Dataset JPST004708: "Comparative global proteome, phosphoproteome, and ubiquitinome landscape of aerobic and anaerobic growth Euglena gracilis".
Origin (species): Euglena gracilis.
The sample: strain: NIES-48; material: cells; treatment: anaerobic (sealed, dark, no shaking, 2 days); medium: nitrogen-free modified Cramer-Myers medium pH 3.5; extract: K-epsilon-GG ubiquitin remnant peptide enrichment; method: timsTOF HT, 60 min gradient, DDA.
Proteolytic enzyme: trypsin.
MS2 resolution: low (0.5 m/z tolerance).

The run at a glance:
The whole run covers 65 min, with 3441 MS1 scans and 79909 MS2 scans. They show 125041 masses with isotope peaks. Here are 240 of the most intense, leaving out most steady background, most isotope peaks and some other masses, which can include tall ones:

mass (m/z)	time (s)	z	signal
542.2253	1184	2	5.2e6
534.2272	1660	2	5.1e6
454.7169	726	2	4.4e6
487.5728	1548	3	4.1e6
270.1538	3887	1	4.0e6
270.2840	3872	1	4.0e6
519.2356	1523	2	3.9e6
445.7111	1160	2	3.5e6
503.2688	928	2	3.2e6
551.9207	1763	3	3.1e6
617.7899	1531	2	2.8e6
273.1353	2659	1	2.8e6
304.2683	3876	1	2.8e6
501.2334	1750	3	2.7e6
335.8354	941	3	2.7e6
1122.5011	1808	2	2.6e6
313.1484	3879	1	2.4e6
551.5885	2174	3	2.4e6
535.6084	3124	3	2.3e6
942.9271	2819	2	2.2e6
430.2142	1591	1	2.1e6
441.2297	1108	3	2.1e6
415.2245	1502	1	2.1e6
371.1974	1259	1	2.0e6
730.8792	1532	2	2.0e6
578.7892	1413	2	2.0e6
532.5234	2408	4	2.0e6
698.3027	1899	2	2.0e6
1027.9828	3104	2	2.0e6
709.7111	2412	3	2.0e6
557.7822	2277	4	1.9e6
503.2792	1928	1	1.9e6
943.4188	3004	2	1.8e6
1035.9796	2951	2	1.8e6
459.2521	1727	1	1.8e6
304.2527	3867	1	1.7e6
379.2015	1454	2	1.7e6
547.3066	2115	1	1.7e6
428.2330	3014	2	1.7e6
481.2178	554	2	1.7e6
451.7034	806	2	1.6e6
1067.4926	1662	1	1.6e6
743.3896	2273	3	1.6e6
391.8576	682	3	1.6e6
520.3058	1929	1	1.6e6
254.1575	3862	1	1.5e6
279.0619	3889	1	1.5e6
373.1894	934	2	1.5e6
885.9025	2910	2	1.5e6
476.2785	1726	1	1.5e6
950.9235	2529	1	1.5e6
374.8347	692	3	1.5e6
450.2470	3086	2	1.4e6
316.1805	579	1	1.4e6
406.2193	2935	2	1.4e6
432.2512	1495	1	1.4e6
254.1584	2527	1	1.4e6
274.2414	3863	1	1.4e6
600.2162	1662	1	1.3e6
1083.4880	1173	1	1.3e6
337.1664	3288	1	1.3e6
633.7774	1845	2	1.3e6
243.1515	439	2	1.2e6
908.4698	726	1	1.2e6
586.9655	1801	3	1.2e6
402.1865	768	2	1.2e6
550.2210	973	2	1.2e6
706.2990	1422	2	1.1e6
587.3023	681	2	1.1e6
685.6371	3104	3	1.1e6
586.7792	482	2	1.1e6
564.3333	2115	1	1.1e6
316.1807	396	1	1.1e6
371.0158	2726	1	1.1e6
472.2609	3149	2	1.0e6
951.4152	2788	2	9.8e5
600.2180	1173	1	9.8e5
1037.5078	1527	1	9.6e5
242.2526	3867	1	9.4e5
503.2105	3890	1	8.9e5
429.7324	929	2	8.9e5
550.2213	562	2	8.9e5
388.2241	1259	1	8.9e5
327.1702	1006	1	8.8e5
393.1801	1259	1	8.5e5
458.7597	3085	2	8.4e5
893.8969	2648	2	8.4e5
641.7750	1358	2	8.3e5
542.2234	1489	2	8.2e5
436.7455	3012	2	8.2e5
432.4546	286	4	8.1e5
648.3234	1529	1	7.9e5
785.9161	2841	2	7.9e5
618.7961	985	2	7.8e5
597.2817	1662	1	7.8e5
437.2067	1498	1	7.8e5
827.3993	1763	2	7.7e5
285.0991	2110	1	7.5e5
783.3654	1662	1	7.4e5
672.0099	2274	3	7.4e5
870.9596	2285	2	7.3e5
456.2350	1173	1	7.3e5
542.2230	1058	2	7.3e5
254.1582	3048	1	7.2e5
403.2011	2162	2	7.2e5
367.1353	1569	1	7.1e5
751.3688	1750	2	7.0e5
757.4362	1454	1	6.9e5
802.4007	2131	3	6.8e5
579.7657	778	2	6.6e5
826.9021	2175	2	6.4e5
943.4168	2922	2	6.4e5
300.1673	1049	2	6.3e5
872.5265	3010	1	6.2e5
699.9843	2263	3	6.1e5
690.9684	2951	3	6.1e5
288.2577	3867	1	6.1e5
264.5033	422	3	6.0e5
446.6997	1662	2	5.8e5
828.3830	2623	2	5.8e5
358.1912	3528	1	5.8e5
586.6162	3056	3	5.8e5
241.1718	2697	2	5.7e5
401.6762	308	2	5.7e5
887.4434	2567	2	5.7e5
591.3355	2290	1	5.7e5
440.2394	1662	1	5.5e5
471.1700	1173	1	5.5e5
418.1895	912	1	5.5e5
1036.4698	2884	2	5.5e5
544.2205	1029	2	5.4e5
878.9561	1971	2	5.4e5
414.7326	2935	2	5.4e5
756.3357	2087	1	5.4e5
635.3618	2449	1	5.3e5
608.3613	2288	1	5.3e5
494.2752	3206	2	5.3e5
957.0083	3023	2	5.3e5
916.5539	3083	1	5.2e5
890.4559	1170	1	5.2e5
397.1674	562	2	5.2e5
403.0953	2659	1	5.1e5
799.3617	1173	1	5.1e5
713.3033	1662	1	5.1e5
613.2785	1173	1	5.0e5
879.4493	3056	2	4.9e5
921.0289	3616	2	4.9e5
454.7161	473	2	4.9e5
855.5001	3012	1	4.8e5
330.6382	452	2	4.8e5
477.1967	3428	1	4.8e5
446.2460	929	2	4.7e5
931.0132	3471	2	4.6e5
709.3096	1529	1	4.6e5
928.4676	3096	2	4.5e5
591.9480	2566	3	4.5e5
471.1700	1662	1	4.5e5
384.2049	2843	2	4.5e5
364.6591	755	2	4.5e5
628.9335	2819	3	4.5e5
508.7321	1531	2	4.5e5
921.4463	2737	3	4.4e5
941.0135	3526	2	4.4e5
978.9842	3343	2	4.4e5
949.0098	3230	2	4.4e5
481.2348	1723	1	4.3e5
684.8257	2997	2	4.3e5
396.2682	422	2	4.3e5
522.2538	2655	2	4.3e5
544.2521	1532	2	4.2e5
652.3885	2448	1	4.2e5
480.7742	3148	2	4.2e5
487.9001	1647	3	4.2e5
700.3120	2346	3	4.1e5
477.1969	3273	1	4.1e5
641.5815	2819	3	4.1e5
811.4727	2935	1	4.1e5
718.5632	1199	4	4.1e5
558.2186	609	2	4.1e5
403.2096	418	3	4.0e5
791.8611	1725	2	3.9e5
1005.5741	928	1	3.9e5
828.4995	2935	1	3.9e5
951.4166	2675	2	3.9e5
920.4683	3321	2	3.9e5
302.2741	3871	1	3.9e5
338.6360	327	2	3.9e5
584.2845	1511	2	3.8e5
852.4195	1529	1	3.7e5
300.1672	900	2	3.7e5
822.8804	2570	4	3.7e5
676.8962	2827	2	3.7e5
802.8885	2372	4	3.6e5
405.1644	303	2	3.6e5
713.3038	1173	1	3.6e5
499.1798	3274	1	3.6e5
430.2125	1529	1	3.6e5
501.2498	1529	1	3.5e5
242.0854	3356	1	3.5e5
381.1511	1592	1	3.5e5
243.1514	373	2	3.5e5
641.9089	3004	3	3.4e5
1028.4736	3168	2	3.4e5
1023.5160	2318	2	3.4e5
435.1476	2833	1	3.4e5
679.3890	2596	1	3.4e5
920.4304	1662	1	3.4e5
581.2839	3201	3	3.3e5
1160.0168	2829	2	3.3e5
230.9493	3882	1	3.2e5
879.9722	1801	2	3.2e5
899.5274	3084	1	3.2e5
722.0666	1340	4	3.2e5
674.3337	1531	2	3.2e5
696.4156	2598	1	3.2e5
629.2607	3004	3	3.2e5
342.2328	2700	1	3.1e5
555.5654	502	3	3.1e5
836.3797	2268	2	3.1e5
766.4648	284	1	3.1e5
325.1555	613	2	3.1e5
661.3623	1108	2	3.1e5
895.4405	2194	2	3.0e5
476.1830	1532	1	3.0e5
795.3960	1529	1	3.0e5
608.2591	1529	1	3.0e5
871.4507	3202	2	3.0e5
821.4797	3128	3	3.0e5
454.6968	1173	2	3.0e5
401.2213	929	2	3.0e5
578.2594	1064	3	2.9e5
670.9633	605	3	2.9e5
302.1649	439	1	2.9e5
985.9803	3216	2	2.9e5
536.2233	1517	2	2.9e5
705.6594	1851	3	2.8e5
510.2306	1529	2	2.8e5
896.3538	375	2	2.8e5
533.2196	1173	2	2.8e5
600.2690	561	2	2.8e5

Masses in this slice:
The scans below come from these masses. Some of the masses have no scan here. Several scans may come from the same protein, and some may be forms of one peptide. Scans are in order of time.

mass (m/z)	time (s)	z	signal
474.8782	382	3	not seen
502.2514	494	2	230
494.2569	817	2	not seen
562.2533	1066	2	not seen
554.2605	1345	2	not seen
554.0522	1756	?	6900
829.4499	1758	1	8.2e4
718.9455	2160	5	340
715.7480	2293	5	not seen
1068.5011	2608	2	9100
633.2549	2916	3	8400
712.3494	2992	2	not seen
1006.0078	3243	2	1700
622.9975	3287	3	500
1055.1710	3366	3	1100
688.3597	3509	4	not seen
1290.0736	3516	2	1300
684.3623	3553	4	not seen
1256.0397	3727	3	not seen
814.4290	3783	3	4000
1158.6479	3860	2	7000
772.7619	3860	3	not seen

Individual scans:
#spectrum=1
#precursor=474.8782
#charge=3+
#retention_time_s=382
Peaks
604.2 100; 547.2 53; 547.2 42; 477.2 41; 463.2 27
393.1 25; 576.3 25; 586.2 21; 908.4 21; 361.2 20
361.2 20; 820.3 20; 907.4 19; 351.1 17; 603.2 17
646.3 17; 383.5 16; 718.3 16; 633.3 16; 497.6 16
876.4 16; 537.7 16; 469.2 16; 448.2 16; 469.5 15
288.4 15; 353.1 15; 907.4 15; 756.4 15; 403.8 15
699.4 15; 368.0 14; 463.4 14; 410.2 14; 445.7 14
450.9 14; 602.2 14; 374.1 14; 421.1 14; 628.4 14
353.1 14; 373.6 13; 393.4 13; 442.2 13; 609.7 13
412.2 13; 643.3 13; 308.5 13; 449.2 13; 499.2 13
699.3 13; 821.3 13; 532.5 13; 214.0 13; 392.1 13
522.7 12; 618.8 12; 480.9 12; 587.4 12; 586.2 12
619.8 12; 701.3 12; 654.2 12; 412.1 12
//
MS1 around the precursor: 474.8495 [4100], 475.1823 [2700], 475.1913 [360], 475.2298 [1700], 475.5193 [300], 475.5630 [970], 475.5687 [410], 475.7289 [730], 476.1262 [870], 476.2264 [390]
Fragment annotation: y3 at 361.2 | y5 at 547.2 | y6 at 604.2 | y7^2+ at 353.1 | y8 at 820.3 | y9 at 907.4 | y11^2+ at 618.8 | b4 at 603.2 | b5 at 718.3 | b6^2+ at 410.2 | b7 at 876.4 | b3-17 at 499.2 | b5-17 at 701.3 | b4-17 or y6-18 at 586.2 | y8 13C at 821.3
Peptide: WSK(+114.04)SDTGADGER, probability 90%
Protein: Elongation factor 2 (EF2, Q9M655, Euglena gracilis)

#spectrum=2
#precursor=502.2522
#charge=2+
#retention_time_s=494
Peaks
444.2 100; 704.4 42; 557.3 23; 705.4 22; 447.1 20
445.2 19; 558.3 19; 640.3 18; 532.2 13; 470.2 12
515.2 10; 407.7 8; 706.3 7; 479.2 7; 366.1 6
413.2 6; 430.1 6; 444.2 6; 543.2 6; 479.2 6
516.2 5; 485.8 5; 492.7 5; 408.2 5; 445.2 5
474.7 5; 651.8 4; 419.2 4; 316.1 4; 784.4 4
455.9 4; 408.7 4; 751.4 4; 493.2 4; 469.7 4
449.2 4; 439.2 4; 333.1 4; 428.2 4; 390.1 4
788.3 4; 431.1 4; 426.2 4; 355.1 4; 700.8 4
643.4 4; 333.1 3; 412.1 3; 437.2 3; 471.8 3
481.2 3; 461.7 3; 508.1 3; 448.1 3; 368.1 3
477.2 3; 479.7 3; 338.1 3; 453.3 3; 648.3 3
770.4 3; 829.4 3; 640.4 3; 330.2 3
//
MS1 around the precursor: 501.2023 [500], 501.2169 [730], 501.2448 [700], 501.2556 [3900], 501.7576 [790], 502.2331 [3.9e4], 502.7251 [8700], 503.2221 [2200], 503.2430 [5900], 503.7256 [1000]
Fragment annotation: y4 at 444.2 | y5 at 557.3 | y6 at 704.4 | b5 at 447.1 | b9 at 829.4 | y3-17 at 330.2 | y4-18 at 426.2 | b5-17 at 430.1 | b6-17 at 543.2 | b7-17 at 640.3 | a6 at 532.2 | b5 13C at 448.1 | y6 13C at 705.4
Peptide: GGGQM(+15.99)IPTAR, probability 99%
Protein: Elongation factor 2 (EF2, Q9M655, Euglena gracilis)

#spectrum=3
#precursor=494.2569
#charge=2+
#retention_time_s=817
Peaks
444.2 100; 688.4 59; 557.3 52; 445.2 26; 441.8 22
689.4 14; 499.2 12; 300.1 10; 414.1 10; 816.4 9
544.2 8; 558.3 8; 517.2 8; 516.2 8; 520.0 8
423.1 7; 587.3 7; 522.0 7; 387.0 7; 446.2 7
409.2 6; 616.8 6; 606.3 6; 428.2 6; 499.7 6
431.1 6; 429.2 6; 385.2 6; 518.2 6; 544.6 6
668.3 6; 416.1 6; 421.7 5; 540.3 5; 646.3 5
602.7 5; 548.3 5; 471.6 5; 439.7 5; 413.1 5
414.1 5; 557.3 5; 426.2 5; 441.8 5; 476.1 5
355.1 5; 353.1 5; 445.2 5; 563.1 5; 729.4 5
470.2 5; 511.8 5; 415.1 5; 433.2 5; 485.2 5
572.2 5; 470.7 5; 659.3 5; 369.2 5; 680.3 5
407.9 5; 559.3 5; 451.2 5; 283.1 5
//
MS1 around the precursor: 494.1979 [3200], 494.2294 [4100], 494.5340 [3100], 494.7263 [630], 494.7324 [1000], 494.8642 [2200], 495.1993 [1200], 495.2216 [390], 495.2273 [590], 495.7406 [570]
Against scan 2, the neutral mass is about 15.99 Da lighter. Recurring here: scan 2's y4 and y5. Shifted by that mass: that scan's b5 to 431.1, y6 to 688.4.
Fragment annotation: y4 at 444.2 | y5 at 557.3 | y6 at 688.4 | y7 at 816.4 | b4 at 300.1 | b5 at 431.1 | b6 at 544.2 | y4-18 at 426.2 | y5-17 at 540.3 | b4-17 at 283.1 | b5-18 at 413.1 | b5-17 at 414.1 | y4 13C at 445.2 | y6 13C at 689.4
Peptide: GGGQMIPTAR, probability 90%
Protein: Elongation factor 2 (EF2, Q9M655, Euglena gracilis)

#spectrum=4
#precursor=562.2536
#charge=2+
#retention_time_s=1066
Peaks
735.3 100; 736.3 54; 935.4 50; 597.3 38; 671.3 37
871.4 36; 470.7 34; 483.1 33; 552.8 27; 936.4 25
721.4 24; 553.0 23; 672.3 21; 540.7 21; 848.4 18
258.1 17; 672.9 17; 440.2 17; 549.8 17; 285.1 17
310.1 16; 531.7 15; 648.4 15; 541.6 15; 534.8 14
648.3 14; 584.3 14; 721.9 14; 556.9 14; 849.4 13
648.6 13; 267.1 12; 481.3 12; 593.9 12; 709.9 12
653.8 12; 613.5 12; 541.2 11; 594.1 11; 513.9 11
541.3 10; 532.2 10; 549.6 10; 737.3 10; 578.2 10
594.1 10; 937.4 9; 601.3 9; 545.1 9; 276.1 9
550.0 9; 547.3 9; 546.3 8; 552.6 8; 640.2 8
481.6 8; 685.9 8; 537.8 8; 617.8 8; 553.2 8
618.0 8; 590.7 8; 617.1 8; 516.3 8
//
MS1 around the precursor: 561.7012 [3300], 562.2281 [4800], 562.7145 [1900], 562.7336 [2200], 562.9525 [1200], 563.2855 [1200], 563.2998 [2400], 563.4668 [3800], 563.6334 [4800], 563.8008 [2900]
Fragment annotation: y4 at 648.4 | y5 at 735.3 | y6 at 848.4 | y7 at 935.4 | b3 at 276.1 | y3-18 at 483.1 | b3-18 at 258.1 | p-18^2+ at 553.2 | y5 13C at 736.3 | y7 13C at 936.4
Peptide: STSISM(+15.99)YYR, probability 90%
Protein: Elongation factor 2 (EF2, Q9M655, Euglena gracilis)

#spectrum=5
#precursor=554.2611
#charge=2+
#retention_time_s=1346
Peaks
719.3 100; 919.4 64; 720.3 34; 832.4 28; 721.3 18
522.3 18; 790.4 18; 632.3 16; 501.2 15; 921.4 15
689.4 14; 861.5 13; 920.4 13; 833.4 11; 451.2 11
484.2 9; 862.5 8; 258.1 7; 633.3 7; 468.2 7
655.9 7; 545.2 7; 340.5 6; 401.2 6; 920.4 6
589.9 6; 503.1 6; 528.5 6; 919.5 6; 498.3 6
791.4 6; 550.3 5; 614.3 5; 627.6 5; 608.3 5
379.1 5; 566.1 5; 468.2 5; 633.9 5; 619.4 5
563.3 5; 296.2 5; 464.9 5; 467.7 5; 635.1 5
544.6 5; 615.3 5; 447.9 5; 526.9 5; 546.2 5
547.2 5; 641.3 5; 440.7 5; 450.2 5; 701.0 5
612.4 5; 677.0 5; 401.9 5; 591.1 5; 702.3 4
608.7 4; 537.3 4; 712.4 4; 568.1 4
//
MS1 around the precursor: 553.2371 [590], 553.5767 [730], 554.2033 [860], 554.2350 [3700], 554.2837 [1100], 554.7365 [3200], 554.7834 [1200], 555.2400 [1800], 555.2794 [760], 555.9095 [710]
Relative to scan 4, this peptide measures about 15.98 Da lighter. Shifted by that mass: scan 4's y4 to 632.3, y5 to 719.3, y6 to 832.4, y7 to 919.4.
Fragment annotation: y3 at 501.2 | y4 at 632.3 | y5 at 719.3 | y6 at 832.4 | y7 at 919.4 | y3-17 at 484.2 | y5-17 at 702.3 | y7-18^2+ at 451.2 | b3-18 at 258.1 | y4 13C at 633.3 | y5 13C at 720.3 | y6 13C at 833.4
Peptide: STSISMYYR, probability 99%
Protein: Elongation factor 2 (EF2, Q9M655, Euglena gracilis)

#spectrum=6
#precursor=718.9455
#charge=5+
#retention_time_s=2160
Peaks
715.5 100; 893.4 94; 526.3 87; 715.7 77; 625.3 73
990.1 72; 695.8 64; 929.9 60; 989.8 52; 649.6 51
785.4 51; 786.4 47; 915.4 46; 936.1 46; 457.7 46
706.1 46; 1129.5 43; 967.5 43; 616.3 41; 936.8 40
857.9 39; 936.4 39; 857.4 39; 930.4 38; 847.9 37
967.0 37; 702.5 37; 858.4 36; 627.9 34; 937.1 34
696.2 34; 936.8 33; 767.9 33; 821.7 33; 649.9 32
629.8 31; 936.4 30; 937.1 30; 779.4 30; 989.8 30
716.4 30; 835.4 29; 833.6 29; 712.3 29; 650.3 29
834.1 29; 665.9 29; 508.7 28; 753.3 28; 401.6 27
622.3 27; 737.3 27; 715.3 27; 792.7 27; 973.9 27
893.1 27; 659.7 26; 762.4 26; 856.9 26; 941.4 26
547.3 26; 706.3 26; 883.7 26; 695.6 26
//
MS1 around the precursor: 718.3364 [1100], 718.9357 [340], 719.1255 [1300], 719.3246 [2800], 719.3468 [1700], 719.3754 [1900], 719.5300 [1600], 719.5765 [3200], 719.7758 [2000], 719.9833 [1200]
Fragment annotation: y4 at 526.3 | y5 at 625.3 | y6 at 785.4 | y15^2+ at 973.9 | y15^3+ at 649.6 | b7^2+ at 401.6 | b8 at 915.4 | b9^2+ at 508.7 | b10 at 1129.5 | b25^3+ at 989.8 | y22^3+ or b23^3+ at 893.1 | p-18^5+ at 715.5
Peptide: SDEQERGITIKSTSISM(+15.99)YYRVSEEC(+57.02)VEHLK, probability 90%
Protein: Elongation factor 2 (EF2, Q9M655, Euglena gracilis)

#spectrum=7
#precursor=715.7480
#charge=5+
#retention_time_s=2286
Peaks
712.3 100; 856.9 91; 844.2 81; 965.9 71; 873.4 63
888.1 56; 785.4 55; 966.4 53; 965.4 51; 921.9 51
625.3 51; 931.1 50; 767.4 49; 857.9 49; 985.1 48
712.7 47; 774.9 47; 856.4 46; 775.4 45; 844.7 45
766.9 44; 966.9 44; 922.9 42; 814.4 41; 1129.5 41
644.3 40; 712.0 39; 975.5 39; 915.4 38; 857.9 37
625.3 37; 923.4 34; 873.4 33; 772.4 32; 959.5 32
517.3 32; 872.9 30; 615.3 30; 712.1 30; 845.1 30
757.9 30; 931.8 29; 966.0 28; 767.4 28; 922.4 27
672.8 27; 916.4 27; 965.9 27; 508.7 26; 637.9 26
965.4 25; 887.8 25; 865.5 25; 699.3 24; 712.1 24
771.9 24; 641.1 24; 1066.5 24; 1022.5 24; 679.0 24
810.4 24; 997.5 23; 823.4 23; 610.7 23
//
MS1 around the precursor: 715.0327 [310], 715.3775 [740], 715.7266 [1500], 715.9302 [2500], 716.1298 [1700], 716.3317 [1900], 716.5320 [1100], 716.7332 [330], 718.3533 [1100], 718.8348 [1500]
Relative to scan 6, this peptide measures about 15.99 Da lighter. The peaks in common include scan 6's b8, b9^2+, b10, y5 and y6. Moved by the same mass, divided by the ion's charge: that scan's y15^2+ to 965.9.
Fragment annotation: y5 at 625.3 | y6 at 785.4 | y15^2+ at 965.9 | y16^2+ at 1022.5 | b8 at 915.4 | b9^2+ at 508.7 | b10 at 1129.5 | b12^2+ at 672.8 | b15^2+ at 823.4 | y22^3+ or b23^3+ at 887.8 | p-18^5+ at 712.3 | b8 13C at 916.4
Peptide: SDEQERGITIKSTSISMYYRVSEEC(+57.02)VEHLK, probability 90%
Protein: Elongation factor 2 (EF2, Q9M655, Euglena gracilis)

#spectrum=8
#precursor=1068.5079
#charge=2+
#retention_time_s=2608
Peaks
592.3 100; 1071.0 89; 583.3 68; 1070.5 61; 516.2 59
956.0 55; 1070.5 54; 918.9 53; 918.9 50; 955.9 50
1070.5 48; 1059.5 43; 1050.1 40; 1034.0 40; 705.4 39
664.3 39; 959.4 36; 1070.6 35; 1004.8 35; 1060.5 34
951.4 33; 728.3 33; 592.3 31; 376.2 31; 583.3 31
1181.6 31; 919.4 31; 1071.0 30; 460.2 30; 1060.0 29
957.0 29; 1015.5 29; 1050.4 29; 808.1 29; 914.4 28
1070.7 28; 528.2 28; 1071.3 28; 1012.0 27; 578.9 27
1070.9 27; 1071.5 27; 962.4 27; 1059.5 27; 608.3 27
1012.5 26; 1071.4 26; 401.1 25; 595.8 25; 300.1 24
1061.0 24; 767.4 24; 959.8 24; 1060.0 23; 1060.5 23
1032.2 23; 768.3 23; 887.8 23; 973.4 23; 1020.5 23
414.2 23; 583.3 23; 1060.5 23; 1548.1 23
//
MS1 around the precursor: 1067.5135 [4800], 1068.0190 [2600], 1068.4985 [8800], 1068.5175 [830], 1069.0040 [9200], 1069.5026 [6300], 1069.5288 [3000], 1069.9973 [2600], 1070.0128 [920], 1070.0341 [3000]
Fragment annotation: y3 at 376.2 | y5 at 592.3 | y6 at 705.4 | y9 at 1015.5 | y17^2+ at 918.9 | y18^2+ at 1012.0 | b2 at 300.1 | b3 at 460.2 | b5 at 664.3 | b8-18 at 959.4 | p-18^2+ at 1059.5
Peptide: IWC(+57.02)FGPDTSGPNVITDQTK, probability 99%
Protein: Elongation factor 2 (EF2, Q9M655, Euglena gracilis)

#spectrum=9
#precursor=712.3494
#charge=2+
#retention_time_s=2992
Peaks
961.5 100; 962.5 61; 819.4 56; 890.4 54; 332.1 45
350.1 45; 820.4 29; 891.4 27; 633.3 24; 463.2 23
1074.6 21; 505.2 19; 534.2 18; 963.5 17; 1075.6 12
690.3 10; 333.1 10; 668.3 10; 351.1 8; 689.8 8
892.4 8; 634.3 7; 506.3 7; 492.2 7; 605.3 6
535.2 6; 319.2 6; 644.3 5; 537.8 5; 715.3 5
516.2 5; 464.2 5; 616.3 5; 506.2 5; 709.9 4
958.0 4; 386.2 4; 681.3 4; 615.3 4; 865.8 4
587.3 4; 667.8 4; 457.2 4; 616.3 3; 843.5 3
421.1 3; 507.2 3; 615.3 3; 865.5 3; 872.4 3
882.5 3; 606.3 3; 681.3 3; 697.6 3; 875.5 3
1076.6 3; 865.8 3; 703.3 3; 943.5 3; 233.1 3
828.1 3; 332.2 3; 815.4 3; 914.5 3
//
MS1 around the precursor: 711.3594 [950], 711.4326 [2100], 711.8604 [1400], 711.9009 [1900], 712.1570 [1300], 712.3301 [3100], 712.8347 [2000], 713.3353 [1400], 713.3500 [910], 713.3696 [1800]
Fragment annotation: y3 at 319.2 | y4 at 505.2 | y5 at 633.3 | y6 at 819.4 | y7 at 890.4 | y8 at 961.5 | y9 at 1074.6 | y9^2+ at 537.8 | b3 at 350.1 | b4 at 463.2 | b5 at 534.2 | b6 at 605.3 | y5-18 at 615.3 | y5-17 at 616.3 | y7-18 at 872.4 | y8-18 at 943.5 | b3-18 at 332.1 | b5-18 at 516.2 | b6-18 at 587.3 | b3 13C at 351.1 | b4 13C at 464.2 | b5 13C at 535.2 | b6 13C at 606.3 | y5 13C at 634.3 | y6 13C at 820.4 | y7 13C at 891.4 | y8 13C at 962.5 | y9 13C at 1075.6
Peptide: DSFIAAWQWATK, probability 99%
Protein: Elongation factor 2 (EF2, Q9M655, Euglena gracilis)

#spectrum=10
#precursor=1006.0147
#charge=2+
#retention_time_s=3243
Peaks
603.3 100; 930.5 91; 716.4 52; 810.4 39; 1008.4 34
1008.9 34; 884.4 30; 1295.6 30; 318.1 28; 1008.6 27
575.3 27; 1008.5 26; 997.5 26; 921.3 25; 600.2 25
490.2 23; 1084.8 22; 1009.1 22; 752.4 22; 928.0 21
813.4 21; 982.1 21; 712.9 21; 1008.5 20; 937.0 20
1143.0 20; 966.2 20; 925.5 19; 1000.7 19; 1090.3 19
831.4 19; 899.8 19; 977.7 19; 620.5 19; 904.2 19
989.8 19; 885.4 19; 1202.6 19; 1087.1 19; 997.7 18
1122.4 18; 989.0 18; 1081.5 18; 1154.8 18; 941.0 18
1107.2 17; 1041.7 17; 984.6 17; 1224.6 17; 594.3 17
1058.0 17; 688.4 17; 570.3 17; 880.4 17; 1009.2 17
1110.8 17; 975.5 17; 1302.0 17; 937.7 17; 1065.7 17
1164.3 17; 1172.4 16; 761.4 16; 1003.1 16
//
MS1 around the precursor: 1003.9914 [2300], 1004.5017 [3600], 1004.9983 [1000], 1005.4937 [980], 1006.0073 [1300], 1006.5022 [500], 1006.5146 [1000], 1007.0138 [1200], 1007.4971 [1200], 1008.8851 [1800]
Fragment annotation: y3 at 318.1 | y5 at 594.3 | y7 at 752.4 | y9 at 880.4 | y11 at 1081.5 | y13 at 1295.6 | y15^2+ at 761.4 | y17^2+ at 928.0 | y18^2+ at 977.7 | b4 at 490.2 | b5 at 603.3 | b6 at 716.4 | b7 at 831.4 | b8 at 930.5 | b11 at 1202.6 | b7-18 at 813.4 | a5 at 575.3 | a6 at 688.4
Peptide: GVWFLLDVNSAGGTYLNGK, probability 99%
Protein: PPP1R8 (NIPP1, A0AA51UAM6, Euglena gracilis)

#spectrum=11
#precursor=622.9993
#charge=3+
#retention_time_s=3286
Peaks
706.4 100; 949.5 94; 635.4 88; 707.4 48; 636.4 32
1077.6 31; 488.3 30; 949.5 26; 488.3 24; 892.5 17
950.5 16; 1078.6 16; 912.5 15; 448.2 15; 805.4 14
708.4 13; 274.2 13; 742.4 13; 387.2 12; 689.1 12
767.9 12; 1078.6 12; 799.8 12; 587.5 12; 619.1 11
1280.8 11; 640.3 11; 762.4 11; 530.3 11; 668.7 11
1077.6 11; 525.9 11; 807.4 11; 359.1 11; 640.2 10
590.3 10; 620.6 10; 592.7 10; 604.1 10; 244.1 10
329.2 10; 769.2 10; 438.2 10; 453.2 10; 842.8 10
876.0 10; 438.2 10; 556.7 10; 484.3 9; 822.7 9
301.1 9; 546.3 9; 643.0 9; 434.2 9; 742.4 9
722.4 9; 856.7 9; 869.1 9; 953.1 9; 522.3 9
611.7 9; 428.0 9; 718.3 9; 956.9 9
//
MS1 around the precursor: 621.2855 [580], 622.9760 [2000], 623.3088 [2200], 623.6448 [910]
Fragment annotation: y2 at 274.2 | y3 at 387.2 | y4 at 488.3 | y5 at 635.4 | y6 at 706.4 | y7 at 892.5 | y8 at 949.5 | y9 at 1077.6 | y15^2+ at 805.4 | b4 at 329.2 | a4 at 301.1 | a5 at 448.2 | y5 13C at 636.4 | y6 13C at 707.4
Peptide: GTVAFGSGLQGWAFTLVR, probability 99%
Protein: Elongation factor 2 (EF2, Q9M655, Euglena gracilis)

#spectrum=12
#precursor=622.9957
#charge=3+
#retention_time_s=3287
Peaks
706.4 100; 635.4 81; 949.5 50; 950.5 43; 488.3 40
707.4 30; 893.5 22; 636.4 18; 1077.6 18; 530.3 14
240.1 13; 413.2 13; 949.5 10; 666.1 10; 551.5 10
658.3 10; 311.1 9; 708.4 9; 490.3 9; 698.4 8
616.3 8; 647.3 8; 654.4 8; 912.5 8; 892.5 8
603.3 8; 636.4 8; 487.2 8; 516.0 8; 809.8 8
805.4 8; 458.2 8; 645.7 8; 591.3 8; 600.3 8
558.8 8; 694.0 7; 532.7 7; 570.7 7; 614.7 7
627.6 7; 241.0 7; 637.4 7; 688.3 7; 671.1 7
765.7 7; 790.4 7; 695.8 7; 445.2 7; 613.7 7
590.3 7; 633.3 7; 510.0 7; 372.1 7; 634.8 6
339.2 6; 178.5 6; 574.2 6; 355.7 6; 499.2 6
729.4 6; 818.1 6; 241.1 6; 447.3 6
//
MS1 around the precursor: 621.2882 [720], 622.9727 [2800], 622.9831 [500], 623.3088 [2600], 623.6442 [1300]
Same precursor as scan 11 and at about the same time. The peaks in common include that scan's y4, y5, y6, y7, y8, y9 and y15^2+.
Fragment annotation: y4 at 488.3 | y5 at 635.4 | y6 at 706.4 | y7 at 892.5 | y8 at 949.5 | y9 at 1077.6 | y15^2+ at 805.4 | b9 at 790.4 | y9-18^2+ at 530.3 | b3-18 at 240.1 | b4-18 at 311.1 | b5-18 at 458.2 | b7-17 at 603.3 | y5 13C at 636.4 | y6 13C at 707.4
Peptide: GTVAFGSGLQGWAFTLVR, probability 90%
Protein: Elongation factor 2 (EF2, Q9M655, Euglena gracilis)

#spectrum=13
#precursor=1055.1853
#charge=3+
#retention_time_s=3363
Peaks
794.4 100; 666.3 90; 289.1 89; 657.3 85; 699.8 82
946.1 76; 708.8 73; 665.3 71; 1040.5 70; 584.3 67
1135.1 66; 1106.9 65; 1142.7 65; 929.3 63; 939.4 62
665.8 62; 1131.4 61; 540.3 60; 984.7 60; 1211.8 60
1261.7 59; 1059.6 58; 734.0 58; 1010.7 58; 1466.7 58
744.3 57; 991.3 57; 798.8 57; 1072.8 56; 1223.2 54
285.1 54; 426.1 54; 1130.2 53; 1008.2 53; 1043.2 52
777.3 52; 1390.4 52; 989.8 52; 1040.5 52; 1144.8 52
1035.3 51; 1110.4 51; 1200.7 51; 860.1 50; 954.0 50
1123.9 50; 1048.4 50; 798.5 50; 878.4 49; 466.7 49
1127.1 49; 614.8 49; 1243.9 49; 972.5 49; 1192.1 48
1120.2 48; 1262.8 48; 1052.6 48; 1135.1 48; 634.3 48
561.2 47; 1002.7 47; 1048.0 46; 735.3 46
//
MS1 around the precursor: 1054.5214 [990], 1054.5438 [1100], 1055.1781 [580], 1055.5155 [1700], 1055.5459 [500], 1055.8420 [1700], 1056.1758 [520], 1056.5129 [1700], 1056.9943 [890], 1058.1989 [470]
Fragment annotation: y3 at 289.1 | y9 at 939.4 | y10 at 1040.5 | y18^2+ at 954.0 | b5 at 540.3 | b15^2+ at 744.3 | b16^2+ at 794.4 | b23^2+ at 1192.1 | b28^2+ at 1466.7
Peptide: NQALIQM(+15.99)DSVAAASAVLNFYTTGYTEVGGR, probability 60%; something unlisted, probability 40%
Protein: Polypyrimidine tract-binding protein 1/2 (PTBP-F, A0AA51YEB0, Euglena gracilis), if the peptide is right

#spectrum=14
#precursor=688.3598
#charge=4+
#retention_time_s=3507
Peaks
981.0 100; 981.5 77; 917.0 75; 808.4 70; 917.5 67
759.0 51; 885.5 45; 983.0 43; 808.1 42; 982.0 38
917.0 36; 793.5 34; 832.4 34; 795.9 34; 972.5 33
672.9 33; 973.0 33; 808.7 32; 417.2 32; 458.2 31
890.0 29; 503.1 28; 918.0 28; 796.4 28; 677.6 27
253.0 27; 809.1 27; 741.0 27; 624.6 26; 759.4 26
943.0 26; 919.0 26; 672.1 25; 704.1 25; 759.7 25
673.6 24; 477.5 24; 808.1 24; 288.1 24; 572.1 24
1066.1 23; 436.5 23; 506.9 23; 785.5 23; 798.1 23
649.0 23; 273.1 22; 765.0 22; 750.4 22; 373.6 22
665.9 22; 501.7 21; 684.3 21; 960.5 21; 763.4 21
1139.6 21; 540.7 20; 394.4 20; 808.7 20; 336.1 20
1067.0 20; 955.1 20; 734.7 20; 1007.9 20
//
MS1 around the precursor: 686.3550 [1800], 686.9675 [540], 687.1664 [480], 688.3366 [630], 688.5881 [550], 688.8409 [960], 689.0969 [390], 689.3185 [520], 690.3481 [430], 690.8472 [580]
Fragment annotation: y5 at 684.3 | y13^2+ at 795.9 | y15^2+ at 917.0 | y16^2+ at 981.0 | y18^2+ at 1066.1 | y21^3+ at 808.4 | b15^2+ at 741.0 | y9-18 at 1139.6 | b5-18 at 458.2
Peptide: GTVAFGSGLQGWAFTLVRFARM(+15.99)YAK, probability 90%
Protein: Elongation factor 2 (EF2, Q9M655, Euglena gracilis)

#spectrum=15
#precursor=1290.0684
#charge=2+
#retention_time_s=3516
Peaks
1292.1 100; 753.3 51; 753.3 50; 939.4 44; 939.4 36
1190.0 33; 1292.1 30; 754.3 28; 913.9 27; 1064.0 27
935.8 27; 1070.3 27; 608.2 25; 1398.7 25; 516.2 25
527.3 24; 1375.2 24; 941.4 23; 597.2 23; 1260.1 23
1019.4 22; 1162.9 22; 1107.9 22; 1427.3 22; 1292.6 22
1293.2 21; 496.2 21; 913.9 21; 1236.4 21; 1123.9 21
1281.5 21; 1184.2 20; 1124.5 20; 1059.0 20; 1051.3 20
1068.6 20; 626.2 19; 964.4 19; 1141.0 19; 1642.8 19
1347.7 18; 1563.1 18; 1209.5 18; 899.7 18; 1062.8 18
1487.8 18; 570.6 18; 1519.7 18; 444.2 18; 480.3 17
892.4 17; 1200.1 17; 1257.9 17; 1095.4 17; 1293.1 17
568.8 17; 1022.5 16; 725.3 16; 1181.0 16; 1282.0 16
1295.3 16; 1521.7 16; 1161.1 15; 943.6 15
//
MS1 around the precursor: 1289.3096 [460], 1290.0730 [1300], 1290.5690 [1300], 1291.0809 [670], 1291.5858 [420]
Fragment annotation: no ion series assigned
Peptide: unassigned

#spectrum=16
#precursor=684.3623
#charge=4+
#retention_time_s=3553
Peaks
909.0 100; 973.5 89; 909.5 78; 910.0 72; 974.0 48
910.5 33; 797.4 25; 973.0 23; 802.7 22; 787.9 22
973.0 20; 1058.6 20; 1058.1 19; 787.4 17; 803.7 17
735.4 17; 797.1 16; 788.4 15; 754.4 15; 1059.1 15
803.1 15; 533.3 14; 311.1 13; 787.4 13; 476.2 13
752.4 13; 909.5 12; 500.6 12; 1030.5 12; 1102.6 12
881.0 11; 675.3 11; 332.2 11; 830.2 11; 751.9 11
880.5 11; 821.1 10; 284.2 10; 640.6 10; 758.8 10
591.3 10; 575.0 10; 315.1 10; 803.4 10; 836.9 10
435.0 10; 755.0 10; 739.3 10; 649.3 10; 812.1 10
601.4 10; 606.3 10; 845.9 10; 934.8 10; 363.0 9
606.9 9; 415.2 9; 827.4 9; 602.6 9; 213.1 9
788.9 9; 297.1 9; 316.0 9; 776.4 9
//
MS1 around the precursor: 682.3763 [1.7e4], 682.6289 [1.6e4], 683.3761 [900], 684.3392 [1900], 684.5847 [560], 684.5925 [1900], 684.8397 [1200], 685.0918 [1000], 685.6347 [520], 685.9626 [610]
Fragment annotation: y6 at 739.3 | y12^2+ at 751.9 | y13^2+ at 787.4 | y14^2+ at 880.5 | y15^2+ at 909.0 | y16^2+ at 973.5 | y18^2+ at 1058.1 | b5 at 476.2 | b6 at 533.3 | b16^2+ at 797.4 | y16^3+ or a8 at 649.3
Peptide: GTVAFGSGLQGWAFTLVRFARMYAK, probability 90%
Protein: Elongation factor 2 (EF2, Q9M655, Euglena gracilis)

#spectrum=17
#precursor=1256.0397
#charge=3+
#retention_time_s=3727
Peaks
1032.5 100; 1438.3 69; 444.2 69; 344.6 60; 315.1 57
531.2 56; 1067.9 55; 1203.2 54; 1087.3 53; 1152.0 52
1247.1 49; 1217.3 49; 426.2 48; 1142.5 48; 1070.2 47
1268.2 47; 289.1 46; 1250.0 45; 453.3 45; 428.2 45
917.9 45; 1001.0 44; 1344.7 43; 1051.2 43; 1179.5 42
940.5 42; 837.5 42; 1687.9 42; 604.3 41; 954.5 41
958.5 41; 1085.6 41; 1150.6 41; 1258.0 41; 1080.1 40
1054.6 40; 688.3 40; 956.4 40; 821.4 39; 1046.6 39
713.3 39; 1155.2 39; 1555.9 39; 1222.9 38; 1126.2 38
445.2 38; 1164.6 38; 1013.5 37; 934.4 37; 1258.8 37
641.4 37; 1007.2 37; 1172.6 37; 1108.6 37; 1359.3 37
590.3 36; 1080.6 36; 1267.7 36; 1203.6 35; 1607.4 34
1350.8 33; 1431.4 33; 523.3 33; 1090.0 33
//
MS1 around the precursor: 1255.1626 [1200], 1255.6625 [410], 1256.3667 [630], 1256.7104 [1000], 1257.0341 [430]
Fragment annotation: no ion series assigned
Peptide: none found

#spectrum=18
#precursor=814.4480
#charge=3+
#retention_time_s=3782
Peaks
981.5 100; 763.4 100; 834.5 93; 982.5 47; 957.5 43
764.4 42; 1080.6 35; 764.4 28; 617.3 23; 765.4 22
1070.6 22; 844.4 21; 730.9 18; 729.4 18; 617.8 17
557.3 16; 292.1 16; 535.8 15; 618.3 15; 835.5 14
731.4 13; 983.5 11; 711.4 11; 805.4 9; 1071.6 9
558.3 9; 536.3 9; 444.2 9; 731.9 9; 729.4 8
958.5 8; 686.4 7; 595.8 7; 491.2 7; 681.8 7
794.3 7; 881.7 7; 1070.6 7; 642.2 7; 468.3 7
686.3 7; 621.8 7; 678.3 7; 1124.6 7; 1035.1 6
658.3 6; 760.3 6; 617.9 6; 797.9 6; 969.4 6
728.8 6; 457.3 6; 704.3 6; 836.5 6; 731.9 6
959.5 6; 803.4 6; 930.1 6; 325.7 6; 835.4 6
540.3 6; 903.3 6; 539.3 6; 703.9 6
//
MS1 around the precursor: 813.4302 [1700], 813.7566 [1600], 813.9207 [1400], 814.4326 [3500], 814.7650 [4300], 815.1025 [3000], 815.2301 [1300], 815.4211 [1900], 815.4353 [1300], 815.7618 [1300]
Fragment annotation: y7 at 763.4 | y8 at 834.5 | y9 at 981.5 | y9^2+ at 491.2 | y10 at 1080.6 | y12^2+ at 686.4 | b4 at 444.2 | b5 at 557.3 | b6 at 658.3 | b7 at 729.4 | b8 at 844.4 | b9 at 957.5 | b10 at 1070.6 | b10^2+ at 535.8 | b11^2+ at 617.3 | b13^2+ at 730.9 | b5-18 at 539.3 | b5-17 at 540.3 | b7-18 at 711.4 | y7 13C at 764.4 | y8 13C at 835.4 | b9 13C at 958.5 | y9 13C at 982.5 | b10 13C at 1071.6
Peptide: TTLQITADLLYQVFAPYGVVTK, probability 99%
Protein: Polypyrimidine tract-binding protein 1/2 (PTBP-F, A0AA51YEB0, Euglena gracilis)

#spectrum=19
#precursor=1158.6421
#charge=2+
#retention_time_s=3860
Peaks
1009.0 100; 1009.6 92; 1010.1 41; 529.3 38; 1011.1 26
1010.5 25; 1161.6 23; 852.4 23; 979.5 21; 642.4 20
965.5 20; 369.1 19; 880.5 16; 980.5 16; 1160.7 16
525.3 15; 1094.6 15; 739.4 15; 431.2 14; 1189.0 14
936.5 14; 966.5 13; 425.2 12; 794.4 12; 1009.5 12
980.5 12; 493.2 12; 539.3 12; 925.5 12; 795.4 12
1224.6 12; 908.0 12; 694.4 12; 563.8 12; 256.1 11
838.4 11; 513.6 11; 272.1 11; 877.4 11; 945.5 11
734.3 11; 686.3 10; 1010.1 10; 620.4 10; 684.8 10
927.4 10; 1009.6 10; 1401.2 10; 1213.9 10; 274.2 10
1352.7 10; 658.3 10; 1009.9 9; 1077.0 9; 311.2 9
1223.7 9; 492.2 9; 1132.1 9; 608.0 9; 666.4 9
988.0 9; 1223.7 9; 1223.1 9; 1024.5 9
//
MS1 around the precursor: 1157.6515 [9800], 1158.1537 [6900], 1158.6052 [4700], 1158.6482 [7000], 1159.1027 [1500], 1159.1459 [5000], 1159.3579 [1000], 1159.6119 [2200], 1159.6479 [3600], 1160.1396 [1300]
Fragment annotation: y5 at 529.3 | y6 at 642.4 | y8 at 880.5 | y9 at 979.5 | y11 at 1223.7 | y19^2+ at 1009.0 | b5 at 539.3 | b7 at 739.4 | b8 at 852.4 | b9 at 965.5 | b11 at 1224.6 | a2 at 272.1 | a3 at 369.1 | b9 13C at 966.5 | y9 13C at 980.5
Peptide: WLPAAEALLQMIVTHLPSPTK, probability 99%
Protein: Elongation factor 2 (EF2, Q9M655, Euglena gracilis)

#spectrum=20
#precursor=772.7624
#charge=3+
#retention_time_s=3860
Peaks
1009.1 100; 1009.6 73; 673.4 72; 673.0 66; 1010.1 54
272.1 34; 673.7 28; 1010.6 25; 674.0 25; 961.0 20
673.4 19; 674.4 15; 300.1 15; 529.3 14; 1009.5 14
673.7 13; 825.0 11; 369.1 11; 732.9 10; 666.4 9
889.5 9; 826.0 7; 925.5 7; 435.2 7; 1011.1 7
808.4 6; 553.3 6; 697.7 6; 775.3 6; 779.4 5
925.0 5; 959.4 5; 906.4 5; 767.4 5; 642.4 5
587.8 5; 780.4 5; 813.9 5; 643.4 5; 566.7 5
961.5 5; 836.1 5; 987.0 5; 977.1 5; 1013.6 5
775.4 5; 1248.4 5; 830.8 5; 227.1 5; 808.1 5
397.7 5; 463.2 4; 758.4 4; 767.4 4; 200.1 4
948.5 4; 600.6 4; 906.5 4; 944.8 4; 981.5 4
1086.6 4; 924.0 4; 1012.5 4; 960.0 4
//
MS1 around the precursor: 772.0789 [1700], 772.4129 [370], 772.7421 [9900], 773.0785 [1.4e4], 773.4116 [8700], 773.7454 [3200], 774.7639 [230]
Same neutral mass as scan 19, in a different charge state and at about the same time. Shared peaks include scan 19's y5, y6 and y19^2+.
Fragment annotation: y5 at 529.3 | y6 at 642.4 | y7 at 779.4 | y13^2+ at 732.9 | y15^2+ at 825.0 | y16^2+ at 889.5 | y17^2+ at 925.0 | y18^2+ at 961.0 | y19^2+ at 1009.1 | y19^3+ at 673.4 | b2 at 300.1 | y9-18 at 961.5 | a2 at 272.1 | a3 at 369.1
Peptide: WLPAAEALLQMIVTHLPSPTK, probability 90%
Protein: Elongation factor 2 (EF2, Q9M655, Euglena gracilis)

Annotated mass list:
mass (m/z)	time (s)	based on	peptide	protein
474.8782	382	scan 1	WSK(+114.04)SDTGADGER	EF2
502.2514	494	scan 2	GGGQM(+15.99)IPTAR	EF2
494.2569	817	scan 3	GGGQMIPTAR	EF2
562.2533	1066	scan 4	STSISM(+15.99)YYR	EF2
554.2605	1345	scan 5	STSISMYYR	EF2
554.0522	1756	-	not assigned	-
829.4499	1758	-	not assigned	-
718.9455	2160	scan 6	SDEQERGITIKSTSISM(+15.99)YYRVSEEC(+57.02)VEHLK	EF2
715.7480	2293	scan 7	SDEQERGITIKSTSISMYYRVSEEC(+57.02)VEHLK	EF2
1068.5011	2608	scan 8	IWC(+57.02)FGPDTSGPNVITDQTK	EF2
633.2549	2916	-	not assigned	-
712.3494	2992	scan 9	DSFIAAWQWATK	EF2
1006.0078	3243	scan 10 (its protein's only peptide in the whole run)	GVWFLLDVNSAGGTYLNGK	NIPP1 (rests on one peptide)
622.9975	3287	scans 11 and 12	GTVAFGSGLQGWAFTLVR	EF2
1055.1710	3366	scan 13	NQALIQM(+15.99)DSVAAASAVLNFYTTGYTEVGGR (uncertain)	PTBP-F, if the peptide is right
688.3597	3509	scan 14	GTVAFGSGLQGWAFTLVRFARM(+15.99)YAK	EF2
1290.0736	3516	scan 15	not assigned	-
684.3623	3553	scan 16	GTVAFGSGLQGWAFTLVRFARMYAK	EF2
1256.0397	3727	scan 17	not assigned	-
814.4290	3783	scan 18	TTLQITADLLYQVFAPYGVVTK	PTBP-F
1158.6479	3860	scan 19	WLPAAEALLQMIVTHLPSPTK	EF2
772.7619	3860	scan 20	WLPAAEALLQMIVTHLPSPTK	EF2

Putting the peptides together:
- Scans 1, 2, 3, 4, 5, 6, 7, 8, 9, 11, 12, 14, 16, 19 and 20: 9 peptides of Elongation factor 2 (EF2, Q9M655, Euglena gracilis). These scans cover residues 32-61, 174-198, 224-235, 294-314, 605-623, 633-644 and 673-682 of its 789 residues.